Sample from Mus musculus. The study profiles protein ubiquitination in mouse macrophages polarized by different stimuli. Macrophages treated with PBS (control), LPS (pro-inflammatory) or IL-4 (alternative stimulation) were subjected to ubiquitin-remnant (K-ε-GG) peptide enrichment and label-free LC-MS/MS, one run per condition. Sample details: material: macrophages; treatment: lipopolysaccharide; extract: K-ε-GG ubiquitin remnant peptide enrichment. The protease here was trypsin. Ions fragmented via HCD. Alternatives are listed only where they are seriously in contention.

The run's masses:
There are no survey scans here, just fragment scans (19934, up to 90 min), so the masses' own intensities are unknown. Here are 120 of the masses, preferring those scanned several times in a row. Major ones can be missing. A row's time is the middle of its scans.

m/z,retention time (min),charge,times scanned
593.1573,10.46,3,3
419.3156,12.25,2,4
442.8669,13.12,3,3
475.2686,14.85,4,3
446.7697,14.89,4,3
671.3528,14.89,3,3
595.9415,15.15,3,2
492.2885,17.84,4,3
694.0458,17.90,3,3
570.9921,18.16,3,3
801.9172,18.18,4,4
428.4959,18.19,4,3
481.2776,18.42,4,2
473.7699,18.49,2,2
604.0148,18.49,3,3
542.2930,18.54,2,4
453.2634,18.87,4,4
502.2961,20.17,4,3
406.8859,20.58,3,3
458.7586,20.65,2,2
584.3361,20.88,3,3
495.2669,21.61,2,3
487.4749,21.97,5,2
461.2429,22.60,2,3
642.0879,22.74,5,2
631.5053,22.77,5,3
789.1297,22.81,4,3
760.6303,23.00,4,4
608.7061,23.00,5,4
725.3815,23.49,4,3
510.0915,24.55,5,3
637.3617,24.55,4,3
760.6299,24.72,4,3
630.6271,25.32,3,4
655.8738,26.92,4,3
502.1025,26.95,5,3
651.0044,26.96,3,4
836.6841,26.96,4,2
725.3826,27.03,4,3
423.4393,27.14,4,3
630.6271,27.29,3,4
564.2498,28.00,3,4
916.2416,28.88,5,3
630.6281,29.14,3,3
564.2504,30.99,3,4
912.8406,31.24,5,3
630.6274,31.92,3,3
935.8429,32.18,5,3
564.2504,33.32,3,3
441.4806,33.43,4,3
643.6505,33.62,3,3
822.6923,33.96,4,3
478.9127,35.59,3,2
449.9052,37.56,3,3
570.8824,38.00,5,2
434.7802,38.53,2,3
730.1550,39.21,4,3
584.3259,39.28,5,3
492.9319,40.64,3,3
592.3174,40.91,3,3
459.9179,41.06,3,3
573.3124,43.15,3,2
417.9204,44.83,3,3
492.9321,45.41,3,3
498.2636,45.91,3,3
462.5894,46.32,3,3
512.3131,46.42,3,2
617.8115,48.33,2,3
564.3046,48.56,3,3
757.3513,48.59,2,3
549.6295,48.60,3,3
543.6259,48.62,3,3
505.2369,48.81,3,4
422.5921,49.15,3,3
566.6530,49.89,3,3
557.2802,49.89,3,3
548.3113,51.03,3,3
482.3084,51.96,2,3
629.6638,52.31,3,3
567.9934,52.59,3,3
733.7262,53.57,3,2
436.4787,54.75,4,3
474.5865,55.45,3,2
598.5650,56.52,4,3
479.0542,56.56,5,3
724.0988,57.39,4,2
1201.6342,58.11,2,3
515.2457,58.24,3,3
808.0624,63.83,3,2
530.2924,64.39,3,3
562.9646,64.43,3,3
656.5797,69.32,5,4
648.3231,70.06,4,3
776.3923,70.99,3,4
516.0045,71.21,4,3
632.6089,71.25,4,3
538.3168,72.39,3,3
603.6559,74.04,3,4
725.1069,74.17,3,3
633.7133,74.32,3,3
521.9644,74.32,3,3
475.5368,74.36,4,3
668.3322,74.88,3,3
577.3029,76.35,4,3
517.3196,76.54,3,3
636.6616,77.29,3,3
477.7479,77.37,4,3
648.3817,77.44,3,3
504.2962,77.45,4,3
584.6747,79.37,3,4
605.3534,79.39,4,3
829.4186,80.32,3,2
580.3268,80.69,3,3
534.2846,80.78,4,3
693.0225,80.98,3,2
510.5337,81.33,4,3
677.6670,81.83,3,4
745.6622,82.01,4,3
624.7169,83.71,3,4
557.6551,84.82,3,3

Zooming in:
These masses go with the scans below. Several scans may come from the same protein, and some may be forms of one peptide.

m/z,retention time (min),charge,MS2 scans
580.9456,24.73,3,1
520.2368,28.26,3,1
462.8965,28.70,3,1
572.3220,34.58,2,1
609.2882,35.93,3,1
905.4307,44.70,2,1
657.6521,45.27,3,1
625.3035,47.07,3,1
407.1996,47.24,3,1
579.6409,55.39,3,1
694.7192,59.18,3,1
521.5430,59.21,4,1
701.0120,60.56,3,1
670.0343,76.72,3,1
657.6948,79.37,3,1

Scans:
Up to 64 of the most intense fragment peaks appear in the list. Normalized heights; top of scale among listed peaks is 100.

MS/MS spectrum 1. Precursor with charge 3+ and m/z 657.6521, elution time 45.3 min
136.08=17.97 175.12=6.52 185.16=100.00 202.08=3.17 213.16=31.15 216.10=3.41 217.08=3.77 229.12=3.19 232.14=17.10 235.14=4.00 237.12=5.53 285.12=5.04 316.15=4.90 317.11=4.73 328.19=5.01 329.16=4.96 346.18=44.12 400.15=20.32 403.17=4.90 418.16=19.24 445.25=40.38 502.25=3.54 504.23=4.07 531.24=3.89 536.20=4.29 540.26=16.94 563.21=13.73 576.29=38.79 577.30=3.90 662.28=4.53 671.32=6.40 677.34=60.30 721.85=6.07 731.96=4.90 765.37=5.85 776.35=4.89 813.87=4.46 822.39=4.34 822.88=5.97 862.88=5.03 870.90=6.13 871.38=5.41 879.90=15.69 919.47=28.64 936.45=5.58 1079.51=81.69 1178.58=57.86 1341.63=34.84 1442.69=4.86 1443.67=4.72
Match: VLDSNTYVC(cam)K(gg)TMVNGR - very strong, 99%
Protein: Macrophage colony-stimulating factor 1 receptor (Csf1r, P09581)
Fragment ions:
immonium Y 136.08
y1 175.12
a2 185.16
internal SN 202.08
b2 213.16
internal NT 216.10
internal LD 229.12
y2 232.14
internal LDS 316.15
internal DSN 317.11
b3 328.19
y3-NH3 329.16
y3 346.18
internal DSNT 418.16
y4 445.25
internal VC(cam)K(gg) 502.25
y8-H2O++ 531.24
y8++ 540.26
y5 576.29
y10++ 671.32
y6 677.34
y11++ 721.85
b7-NH3 776.35
y13-NH3++ 813.87
y13++ 822.39
y13++ 13C 822.88
y14-H2O++ 870.90
y14-NH3++ 871.38
y14++ 879.90
y7 919.47
y15++ 936.45
y8 1079.51
y9 1178.58
y10 1341.63
y11 1442.69

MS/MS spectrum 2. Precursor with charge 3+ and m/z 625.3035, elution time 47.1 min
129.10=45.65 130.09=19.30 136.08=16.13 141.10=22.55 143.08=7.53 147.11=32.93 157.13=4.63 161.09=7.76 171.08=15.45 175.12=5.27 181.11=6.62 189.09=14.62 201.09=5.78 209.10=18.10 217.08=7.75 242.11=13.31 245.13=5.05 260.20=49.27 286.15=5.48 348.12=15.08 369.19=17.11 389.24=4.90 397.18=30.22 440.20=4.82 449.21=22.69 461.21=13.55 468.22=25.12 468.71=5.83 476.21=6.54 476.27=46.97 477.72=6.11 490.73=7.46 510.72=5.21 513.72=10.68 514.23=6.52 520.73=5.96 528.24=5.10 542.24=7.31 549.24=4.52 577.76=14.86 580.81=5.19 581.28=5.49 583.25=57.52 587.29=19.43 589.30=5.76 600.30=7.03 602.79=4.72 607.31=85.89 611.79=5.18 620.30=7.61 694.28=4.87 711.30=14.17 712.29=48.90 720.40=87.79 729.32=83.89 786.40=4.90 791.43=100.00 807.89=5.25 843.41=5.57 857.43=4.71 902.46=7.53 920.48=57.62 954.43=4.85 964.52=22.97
Match: STAHADEK(gg)EALMSELK - very strong, 99%
Protein: Macrophage colony-stimulating factor 1 receptor (Csf1r, P09581)
Fragment ions:
y1-H2O 129.10
y1-NH3 130.09
y1 147.11
a2 161.09
b2-H2O 171.08
internal AH-CO 181.11
b2 189.09
internal EA 201.09
internal AH 209.10
internal SE 217.08
b3-H2O 242.11
internal LM 245.13
y2 260.20
internal MSE 348.12
a4 369.19
y3 389.24
b4 397.18
internal LMSE 461.21
b5 468.22
b8-H2O++ 468.71
y4 476.27
b8++ 477.72
b9++ 542.24
b10++ 577.76
b6 583.25
y5-H2O 589.30
y5 607.31
b7-H2O 694.28
b7 712.29
y6 720.40
y7 791.43
y13++ 807.89
y14++ 843.41
y8-H2O 902.46
y8 920.48
b8 954.43

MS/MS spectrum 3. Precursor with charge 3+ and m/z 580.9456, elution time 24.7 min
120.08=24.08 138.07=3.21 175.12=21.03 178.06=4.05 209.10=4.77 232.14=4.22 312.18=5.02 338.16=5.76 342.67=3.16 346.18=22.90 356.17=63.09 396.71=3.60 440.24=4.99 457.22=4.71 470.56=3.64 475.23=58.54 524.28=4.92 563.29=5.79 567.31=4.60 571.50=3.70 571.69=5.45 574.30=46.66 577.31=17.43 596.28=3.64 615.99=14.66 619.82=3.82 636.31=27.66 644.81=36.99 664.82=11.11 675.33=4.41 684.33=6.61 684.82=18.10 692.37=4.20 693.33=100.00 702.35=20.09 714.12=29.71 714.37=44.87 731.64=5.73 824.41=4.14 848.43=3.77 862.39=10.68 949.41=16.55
Match: FAHPPK(gg)SC(cam)QVENGR - very strong, 99%
Protein: Muscleblind-like protein 2 (Mbnl2, Q8C181)
Fragment ions:
immonium F 120.08
y1 175.12
internal AH 209.10
y2 232.14
b3-H2O 338.16
y6-H2O++ 342.67
y3 346.18
b3 356.17
b6++ 396.71
y4-H2O 457.22
y4 475.23
internal PPK(gg)S 524.28
y5 574.30
y9++ 596.28
y10++ 644.81
y11-H2O++ 684.33
y11-NH3++ 684.82
y11++ 693.33
y6 702.35
y8 949.41

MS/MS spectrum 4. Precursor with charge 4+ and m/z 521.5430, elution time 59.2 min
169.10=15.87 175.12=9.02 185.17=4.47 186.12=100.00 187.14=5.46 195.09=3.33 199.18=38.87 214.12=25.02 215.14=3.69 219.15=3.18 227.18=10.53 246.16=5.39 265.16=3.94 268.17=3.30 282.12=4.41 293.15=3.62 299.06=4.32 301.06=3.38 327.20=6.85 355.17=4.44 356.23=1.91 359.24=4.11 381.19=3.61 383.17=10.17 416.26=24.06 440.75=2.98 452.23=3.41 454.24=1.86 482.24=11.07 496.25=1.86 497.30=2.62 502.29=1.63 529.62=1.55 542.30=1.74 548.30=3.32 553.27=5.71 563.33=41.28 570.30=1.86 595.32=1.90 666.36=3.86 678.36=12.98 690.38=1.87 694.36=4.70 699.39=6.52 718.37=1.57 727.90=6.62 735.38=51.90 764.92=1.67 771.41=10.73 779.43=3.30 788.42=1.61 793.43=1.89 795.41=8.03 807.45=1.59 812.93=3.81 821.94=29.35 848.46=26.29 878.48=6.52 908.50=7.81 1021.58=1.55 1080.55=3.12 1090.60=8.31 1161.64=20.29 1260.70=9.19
Match: NVLLTSGHVAK(gg)IGDFGLAR isolated at M+1 - very strong, 99%
Protein: Macrophage colony-stimulating factor 1 receptor (Csf1r, P09581)
Fragment ions:
y1 175.12
a2 186.12
internal LT-CO 187.14
internal GH 195.09
internal LL-CO 199.18
b2 214.12
internal LT 215.14
internal LL 227.18
y2 246.16
internal SGH 282.12
b3 327.20
internal K(gg)I 356.23
y3 359.24
internal SGHV 381.19
internal TSGH 383.17
y4 416.26
y5 563.33
y6 678.36
y12-H2O++ 690.38
y12++ 699.39
y13++ 727.90
y7 735.38
y14++ 771.41
y15-H2O++ 812.93
y15++ 821.94
y8 848.46
y16++ 878.48
y9 1090.60
y10 1161.64
y11 1260.70

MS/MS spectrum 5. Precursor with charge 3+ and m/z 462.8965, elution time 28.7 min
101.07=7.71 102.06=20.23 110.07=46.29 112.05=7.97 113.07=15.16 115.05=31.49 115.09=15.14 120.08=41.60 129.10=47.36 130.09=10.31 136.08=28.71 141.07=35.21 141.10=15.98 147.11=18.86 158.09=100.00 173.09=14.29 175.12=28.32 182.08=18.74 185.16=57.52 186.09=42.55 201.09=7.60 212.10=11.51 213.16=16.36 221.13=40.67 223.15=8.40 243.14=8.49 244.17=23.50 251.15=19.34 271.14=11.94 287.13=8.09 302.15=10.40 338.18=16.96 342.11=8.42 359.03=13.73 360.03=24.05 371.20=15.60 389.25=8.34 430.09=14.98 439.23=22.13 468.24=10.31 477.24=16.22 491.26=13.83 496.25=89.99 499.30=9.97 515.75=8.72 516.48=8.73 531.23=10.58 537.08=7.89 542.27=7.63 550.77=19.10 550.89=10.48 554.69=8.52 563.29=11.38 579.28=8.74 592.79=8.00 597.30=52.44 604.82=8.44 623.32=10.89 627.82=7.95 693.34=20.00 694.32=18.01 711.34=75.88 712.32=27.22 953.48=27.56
Match: NATFK(gg)NTGTYR - very strong, 99%
Protein: Macrophage colony-stimulating factor 1 receptor (Csf1r, P09581)
Fragment ions:
immonium F 120.08
immonium Y 136.08
a2 158.09
internal AT 173.09
y1 175.12
b2 186.09
b3 287.13
y2 338.18
y3 439.23
y7-H2O++ 468.24
y7++ 477.24
y4 496.25
y8-NH3++ 542.27
y8++ 550.77
y5-H2O 579.28
y9-NH3++ 592.79
y5 597.30
y10-H2O++ 627.82
y6-H2O 693.34
y6-NH3 694.32
y6 711.34
y7 953.48

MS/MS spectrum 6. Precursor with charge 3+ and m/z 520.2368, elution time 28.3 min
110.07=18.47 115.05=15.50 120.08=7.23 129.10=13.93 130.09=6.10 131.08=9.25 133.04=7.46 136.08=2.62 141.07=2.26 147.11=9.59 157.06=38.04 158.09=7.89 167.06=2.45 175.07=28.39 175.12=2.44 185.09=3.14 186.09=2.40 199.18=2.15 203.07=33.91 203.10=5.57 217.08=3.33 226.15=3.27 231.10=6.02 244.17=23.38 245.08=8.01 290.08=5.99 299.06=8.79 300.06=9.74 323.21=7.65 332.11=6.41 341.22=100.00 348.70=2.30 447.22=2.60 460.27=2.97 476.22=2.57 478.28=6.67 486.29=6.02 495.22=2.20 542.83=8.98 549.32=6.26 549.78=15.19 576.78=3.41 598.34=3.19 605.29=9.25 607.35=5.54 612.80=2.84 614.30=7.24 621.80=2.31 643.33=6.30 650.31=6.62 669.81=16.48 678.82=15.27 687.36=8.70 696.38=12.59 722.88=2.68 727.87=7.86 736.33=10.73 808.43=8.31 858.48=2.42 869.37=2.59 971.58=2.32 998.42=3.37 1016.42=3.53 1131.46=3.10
Match: SDEEC(cam)K(gg)FAHPPK - very strong, 99%
Protein: Muscleblind-like protein 2 (Mbnl2, Q8C181)
Fragment ions:
immonium H 110.07
immonium F 120.08
y1-H2O 129.10
y1-NH3 130.09
immonium C(cam) 133.04
y1 147.11
a2 175.07
b2 203.07
internal DE-CO 217.08
y2-H2O 226.15
y2 244.17
internal DE 245.08
internal EC(cam) 290.08
y3-H2O 323.21
b3 332.11
y3 341.22
y6++ 348.70
y4 478.28
y5 549.32
y8++ 549.78
y9-H2O++ 605.29
y9++ 614.30
y10-H2O++ 669.81
y10++ 678.82
y6 696.38
y11++ 736.33

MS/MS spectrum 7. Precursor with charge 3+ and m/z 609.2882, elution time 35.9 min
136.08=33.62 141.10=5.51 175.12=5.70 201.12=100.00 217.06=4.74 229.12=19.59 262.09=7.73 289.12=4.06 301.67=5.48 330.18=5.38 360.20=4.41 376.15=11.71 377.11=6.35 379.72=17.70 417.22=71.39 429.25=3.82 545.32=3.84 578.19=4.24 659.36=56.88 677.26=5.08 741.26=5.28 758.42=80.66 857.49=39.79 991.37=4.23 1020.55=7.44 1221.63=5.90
Match: DIM(ox)NDSNYVVK(gg)GNAR - very strong, 99%
Protein: Macrophage colony-stimulating factor 1 receptor (Csf1r, P09581)
Fragment ions:
immonium Y 136.08
y1 175.12
a2 201.12
b2 229.12
internal M(ox)N 262.09
y5++ 330.18
y3 360.20
b3 376.15
internal M(ox)ND 377.11
y6++ 379.72
y4 417.22
y7++ 429.25
y5 659.36
y6 758.42
y7 857.49
y8 1020.55
y10 1221.63

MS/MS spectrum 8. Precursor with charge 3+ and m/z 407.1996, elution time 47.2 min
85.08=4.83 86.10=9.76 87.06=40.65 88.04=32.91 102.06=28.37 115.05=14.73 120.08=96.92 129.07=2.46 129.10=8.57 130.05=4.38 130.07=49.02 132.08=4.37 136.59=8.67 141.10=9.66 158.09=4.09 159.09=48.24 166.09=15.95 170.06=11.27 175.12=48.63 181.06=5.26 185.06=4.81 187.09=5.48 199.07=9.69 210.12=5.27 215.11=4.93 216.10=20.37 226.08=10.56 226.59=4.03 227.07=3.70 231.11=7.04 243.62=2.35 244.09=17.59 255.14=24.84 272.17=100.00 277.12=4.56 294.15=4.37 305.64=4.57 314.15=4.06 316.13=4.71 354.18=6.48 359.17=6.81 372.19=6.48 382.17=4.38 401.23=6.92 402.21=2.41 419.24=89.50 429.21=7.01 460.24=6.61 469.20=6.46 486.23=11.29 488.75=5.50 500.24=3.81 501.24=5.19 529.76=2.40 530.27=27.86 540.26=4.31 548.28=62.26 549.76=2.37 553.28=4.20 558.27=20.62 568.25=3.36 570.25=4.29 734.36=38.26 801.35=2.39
Match: NEK(gg)WEFPR - very strong, 99%
Protein: Macrophage colony-stimulating factor 1 receptor (Csf1r, P09581)
Fragment ions:
a1 87.06
immonium E 102.06
immonium F 120.08
y2++ 136.59
y1-NH3 158.09
immonium W 159.09
y1 175.12
y3++ 210.12
a2 216.10
b2-H2O 226.08
b2-NH3 227.07
b3++ 243.62
b2 244.09
y2-NH3 255.14
y2 272.17
internal WE 316.13
internal EK(gg)-H2O 354.18
y5-NH3++ 359.17
internal EK(gg) 372.19
y3-H2O 401.23
y3-NH3 402.21
y3 419.24
b3-NH3 469.20
b3 486.23
y6++ 488.75
y4-H2O 530.27
internal EK(gg)W-H2O 540.26
y4 548.28
y7++ 553.28
internal EK(gg)W 558.27
y5 734.36
b5 801.35

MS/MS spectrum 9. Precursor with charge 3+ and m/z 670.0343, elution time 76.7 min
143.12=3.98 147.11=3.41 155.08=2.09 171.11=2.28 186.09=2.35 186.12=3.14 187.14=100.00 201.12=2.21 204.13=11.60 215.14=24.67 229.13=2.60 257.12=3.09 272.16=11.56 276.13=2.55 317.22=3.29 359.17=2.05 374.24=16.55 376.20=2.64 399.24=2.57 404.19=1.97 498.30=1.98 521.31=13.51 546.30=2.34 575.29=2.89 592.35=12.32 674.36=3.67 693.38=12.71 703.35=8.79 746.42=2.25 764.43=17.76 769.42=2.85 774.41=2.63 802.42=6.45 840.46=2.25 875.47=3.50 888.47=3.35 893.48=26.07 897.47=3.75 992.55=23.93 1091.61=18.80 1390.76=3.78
Match: TLGAGAFGK(gg)VVEATAFGLGK - very strong, 99%
Protein: Macrophage colony-stimulating factor 1 receptor (Csf1r, P09581)
Fragment ions:
internal LG-CO 143.12
y1 147.11
internal LG 171.11
internal GAG 186.09
y2-H2O 186.12
a2 187.14
y2 204.13
b2 215.14
internal GAGA 257.12
b3 272.16
internal GAF 276.13
y3 317.22
y4 374.24
internal GK(gg)V 399.24
internal GK(gg)VV 498.30
y5 521.31
y11++ 546.30
y6 592.35
y7 693.38
y8-H2O 746.42
y8 764.43
y14++ 769.42
y9-H2O 875.47
y18-H2O++ 888.47
y9 893.48
y18++ 897.47
y10 992.55
y11 1091.61
y13 1390.76

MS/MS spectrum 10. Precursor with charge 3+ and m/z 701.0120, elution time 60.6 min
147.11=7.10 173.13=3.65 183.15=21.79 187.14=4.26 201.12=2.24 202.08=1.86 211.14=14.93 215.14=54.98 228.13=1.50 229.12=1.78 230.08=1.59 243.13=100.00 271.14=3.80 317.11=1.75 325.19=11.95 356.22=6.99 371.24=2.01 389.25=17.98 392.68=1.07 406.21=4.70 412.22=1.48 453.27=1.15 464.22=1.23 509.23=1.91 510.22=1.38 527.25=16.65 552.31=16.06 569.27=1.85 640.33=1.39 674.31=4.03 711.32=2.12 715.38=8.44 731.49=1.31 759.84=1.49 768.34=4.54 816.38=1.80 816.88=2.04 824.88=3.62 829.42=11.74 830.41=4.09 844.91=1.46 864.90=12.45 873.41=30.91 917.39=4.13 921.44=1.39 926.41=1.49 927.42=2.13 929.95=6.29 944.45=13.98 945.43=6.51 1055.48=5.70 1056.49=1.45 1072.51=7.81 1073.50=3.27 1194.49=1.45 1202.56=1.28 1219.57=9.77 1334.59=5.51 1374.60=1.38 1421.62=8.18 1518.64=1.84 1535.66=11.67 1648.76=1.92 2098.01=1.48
Match: LEIPLNSDFQDNYYK(gg)K - very strong, 99%
Protein: Macrophage colony-stimulating factor 1 receptor (Csf1r, P09581)
Fragment ions:
y1 147.11
internal IP-CO 183.15
internal NS 202.08
internal IP 211.14
a2 215.14
internal LN 228.13
internal DN 230.08
b2 243.13
internal NSD 317.11
internal PLN 325.19
b3 356.22
y2-H2O 371.24
y2 389.25
internal YK(gg) 406.21
internal PLNS 412.22
b4 453.27
y6-NH3++ 464.22
internal PLNSD 527.25
y3 552.31
internal YYK(gg) 569.27
internal PLNSDF 674.31
y10++ 711.32
y4 715.38
y11-NH3++ 759.84
y11++ 768.34
y12++ 824.88
y5 829.42
y13-NH3++ 864.90
y13++ 873.41
y14-NH3++ 921.44
y6-NH3 927.42
y14++ 929.95
y6 944.45
y7-NH3 1055.48
y7 1072.51
y8 1219.57
y9 1334.59
y10 1421.62
y11-NH3 1518.64
y11 1535.66
y12 1648.76

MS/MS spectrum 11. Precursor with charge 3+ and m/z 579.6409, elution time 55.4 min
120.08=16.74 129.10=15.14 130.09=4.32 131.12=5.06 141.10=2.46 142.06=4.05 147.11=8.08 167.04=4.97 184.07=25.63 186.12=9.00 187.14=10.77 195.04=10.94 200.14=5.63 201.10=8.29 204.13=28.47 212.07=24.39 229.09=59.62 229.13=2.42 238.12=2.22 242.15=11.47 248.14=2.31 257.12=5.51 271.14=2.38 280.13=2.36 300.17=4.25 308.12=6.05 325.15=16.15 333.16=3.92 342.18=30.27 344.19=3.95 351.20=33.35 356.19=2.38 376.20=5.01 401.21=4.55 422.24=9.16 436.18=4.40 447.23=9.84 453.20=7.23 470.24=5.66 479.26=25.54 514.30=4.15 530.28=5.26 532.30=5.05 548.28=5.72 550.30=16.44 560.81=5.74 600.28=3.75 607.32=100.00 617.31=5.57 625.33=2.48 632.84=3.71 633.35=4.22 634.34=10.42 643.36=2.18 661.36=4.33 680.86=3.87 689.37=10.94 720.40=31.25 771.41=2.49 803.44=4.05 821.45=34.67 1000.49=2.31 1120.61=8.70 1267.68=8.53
Match: NNLQFGK(gg)TLGAGAFGK - very strong, 99%
Protein: Macrophage colony-stimulating factor 1 receptor (Csf1r, P09581)
Fragment ions:
immonium F 120.08
y1-H2O 129.10
y1-NH3 130.09
y1 147.11
y2-H2O 186.12
a2 201.10
y2 204.13
b2-NH3 212.07
b2 229.09
internal LQ 242.15
internal GAGA 257.12
internal GK(gg) 300.17
b3-NH3 325.15
internal QFG 333.16
b3 342.18
internal K(gg)T 344.19
y3 351.20
internal NLQ 356.19
internal GK(gg)T 401.21
y4 422.24
internal FGK(gg) 447.23
b4 470.24
y5 479.26
internal GK(gg)TL 514.30
y10++ 532.30
internal FGK(gg)T 548.28
y6 550.30
y11++ 560.81
b5-NH3 600.28
y7 607.32
b5 617.31
y12-H2O++ 625.33
y12++ 634.34
y13-H2O++ 689.37
y8 720.40
y9-H2O 803.44
y9 821.45
b8-NH3 1000.49
y11 1120.61
y12 1267.68

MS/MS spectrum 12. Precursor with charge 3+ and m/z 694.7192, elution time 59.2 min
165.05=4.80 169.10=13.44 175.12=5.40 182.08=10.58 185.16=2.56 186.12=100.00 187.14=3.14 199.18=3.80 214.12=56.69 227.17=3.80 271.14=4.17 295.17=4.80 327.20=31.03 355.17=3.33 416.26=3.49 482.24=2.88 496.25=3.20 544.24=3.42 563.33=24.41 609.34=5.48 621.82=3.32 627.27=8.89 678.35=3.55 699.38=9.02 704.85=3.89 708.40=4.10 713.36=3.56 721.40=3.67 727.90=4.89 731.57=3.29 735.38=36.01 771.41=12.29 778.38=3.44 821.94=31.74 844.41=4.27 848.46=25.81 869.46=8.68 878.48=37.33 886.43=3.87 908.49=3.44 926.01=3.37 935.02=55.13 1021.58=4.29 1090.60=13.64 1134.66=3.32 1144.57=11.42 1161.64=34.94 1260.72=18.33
Match: NVLLTSGHVAK(gg)IGDFGLAR - very strong, 99%
Protein: Macrophage colony-stimulating factor 1 receptor (Csf1r, P09581)
Fragment ions:
y1 175.12
a2 186.12
internal LL-CO 199.18
b2 214.12
internal LL 227.17
b3 327.20
y4 416.26
y5 563.33
b11-NH3++ 609.34
y6 678.35
y12++ 699.38
y13++ 727.90
y7 735.38
y14++ 771.41
y15++ 821.94
y8 848.46
y16-H2O++ 869.46
y16++ 878.48
y17-H2O++ 926.01
y17++ 935.02
y9 1090.60
y10 1161.64
y11 1260.72

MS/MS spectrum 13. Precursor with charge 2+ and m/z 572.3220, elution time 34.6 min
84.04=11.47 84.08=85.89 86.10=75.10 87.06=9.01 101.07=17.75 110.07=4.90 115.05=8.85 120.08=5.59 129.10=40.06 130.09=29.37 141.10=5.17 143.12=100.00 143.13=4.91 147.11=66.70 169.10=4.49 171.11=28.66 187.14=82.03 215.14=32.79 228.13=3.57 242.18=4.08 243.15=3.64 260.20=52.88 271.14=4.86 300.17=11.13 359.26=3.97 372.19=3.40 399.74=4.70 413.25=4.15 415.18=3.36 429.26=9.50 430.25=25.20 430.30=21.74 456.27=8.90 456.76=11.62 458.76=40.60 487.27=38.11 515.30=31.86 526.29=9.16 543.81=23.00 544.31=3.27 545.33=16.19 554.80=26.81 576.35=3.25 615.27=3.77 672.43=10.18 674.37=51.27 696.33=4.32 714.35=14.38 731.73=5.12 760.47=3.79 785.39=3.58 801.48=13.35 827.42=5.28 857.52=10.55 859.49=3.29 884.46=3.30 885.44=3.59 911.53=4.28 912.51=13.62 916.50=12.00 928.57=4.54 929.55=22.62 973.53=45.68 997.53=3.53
Match: GLGK(gg)EDAVLK - very strong, 99%
Protein: Macrophage colony-stimulating factor 1 receptor (Csf1r, P09581)
Fragment ions:
immonium E-H2O 84.04
immonium K-NH3 84.08
immonium L/I 86.10
y1-H2O 129.10
y1-NH3 130.09
a2 143.12
y1 147.11
b2 171.11
b3 228.13
y2-H2O 242.18
y2 260.20
internal GK(gg) 300.17
y3 359.26
internal K(gg)E 372.19
internal LGK(gg) 413.25
internal EDAV 415.18
y4 430.30
y7++ 458.76
y8++ 487.27
y9++ 543.81
y5 545.33
y6 674.37
b6-H2O 696.33
b6 714.35
b7 785.39
y8 973.53
b9 997.53

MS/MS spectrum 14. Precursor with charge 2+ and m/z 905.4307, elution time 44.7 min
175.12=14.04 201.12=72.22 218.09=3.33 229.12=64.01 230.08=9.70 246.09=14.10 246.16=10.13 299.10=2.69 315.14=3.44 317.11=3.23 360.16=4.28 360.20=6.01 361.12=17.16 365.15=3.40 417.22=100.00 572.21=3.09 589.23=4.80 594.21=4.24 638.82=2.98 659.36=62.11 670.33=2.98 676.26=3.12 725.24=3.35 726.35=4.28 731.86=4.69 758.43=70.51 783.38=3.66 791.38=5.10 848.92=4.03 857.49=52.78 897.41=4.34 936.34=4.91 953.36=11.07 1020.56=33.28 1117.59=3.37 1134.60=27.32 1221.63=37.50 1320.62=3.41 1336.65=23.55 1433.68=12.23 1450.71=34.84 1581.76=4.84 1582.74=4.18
Against scan 7, the neutral mass is about 16.00 Da lighter. Shared peaks include that scan's y1, y3, y4, y5, y6, y7, y8 and y10. Moved by the same mass: that scan's b3 to 360.16.
Match: DIMNDSNYVVK(gg)GNAR - very strong, 99%
Protein: Macrophage colony-stimulating factor 1 receptor (Csf1r, P09581)
Fragment ions:
y1 175.12
a2 201.12
internal MN-CO 218.09
b2 229.12
internal ND 230.08
internal MN 246.09
y2 246.16
internal NDS-H2O 299.10
internal NDS 317.11
b3 360.16
y3 360.20
internal MND 361.12
internal SNY 365.15
y4 417.22
b5-NH3 572.21
b5 589.23
y5 659.36
b6 676.26
y6 758.43
y13++ 791.38
y7 857.49
b8-NH3 936.34
b8 953.36
y8 1020.56
y9-NH3 1117.59
y9 1134.60
y10 1221.63
y11 1336.65
y12-NH3 1433.68
y12 1450.71
y13 1581.76

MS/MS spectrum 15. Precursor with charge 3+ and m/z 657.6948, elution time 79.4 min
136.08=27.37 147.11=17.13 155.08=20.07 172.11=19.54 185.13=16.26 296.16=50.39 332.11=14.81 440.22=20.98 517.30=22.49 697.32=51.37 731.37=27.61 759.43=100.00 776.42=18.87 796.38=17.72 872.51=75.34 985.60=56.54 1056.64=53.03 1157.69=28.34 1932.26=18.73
Match: QALASEDVTALLK(gg)QLEK - strong, 90%
Protein: Lysine-specific demethylase 5D (Kdm5d, Q62240)
Fragment ions:
y1 147.11
a2 172.11
internal AL 185.13
b3-NH3 296.16
internal SED 332.11
y4 517.30
b7-H2O 697.32
y5 759.43
b8-H2O 796.38
y6 872.51
y7 985.60
y8 1056.64
y9 1157.69

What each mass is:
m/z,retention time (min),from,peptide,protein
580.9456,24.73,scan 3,FAHPPK(gg)SC(cam)QVENGR,Mbnl2
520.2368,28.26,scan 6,SDEEC(cam)K(gg)FAHPPK,Mbnl2
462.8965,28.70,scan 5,NATFK(gg)NTGTYR,Csf1r
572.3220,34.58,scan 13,GLGK(gg)EDAVLK,Csf1r
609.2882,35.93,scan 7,DIM(ox)NDSNYVVK(gg)GNAR,Csf1r
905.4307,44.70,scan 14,DIMNDSNYVVK(gg)GNAR,Csf1r
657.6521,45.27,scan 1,VLDSNTYVC(cam)K(gg)TMVNGR,Csf1r
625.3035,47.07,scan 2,STAHADEK(gg)EALMSELK,Csf1r
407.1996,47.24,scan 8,NEK(gg)WEFPR,Csf1r
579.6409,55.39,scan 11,NNLQFGK(gg)TLGAGAFGK,Csf1r
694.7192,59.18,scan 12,NVLLTSGHVAK(gg)IGDFGLAR,Csf1r
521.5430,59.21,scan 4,NVLLTSGHVAK(gg)IGDFGLAR isolated at M+1,Csf1r
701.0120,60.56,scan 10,LEIPLNSDFQDNYYK(gg)K,Csf1r
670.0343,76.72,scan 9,TLGAGAFGK(gg)VVEATAFGLGK,Csf1r
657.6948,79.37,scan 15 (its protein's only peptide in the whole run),QALASEDVTALLK(gg)QLEK,Kdm5d (rests on one peptide)

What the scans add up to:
- Scans 1, 2, 4, 5, 7, 8, 9, 10, 11, 12, 13 and 14: 10 peptides of Macrophage colony-stimulating factor 1 receptor (Csf1r, P09581). These scans cover residues 73-83, 169-184, 244-259, 570-610, 618-633 and 781-814 of its 977 residues.
- Scans 3 and 6: 2 peptides of Muscleblind-like protein 2 (Mbnl2, Q8C181). These scans cover residues 30-49 of its 373 residues.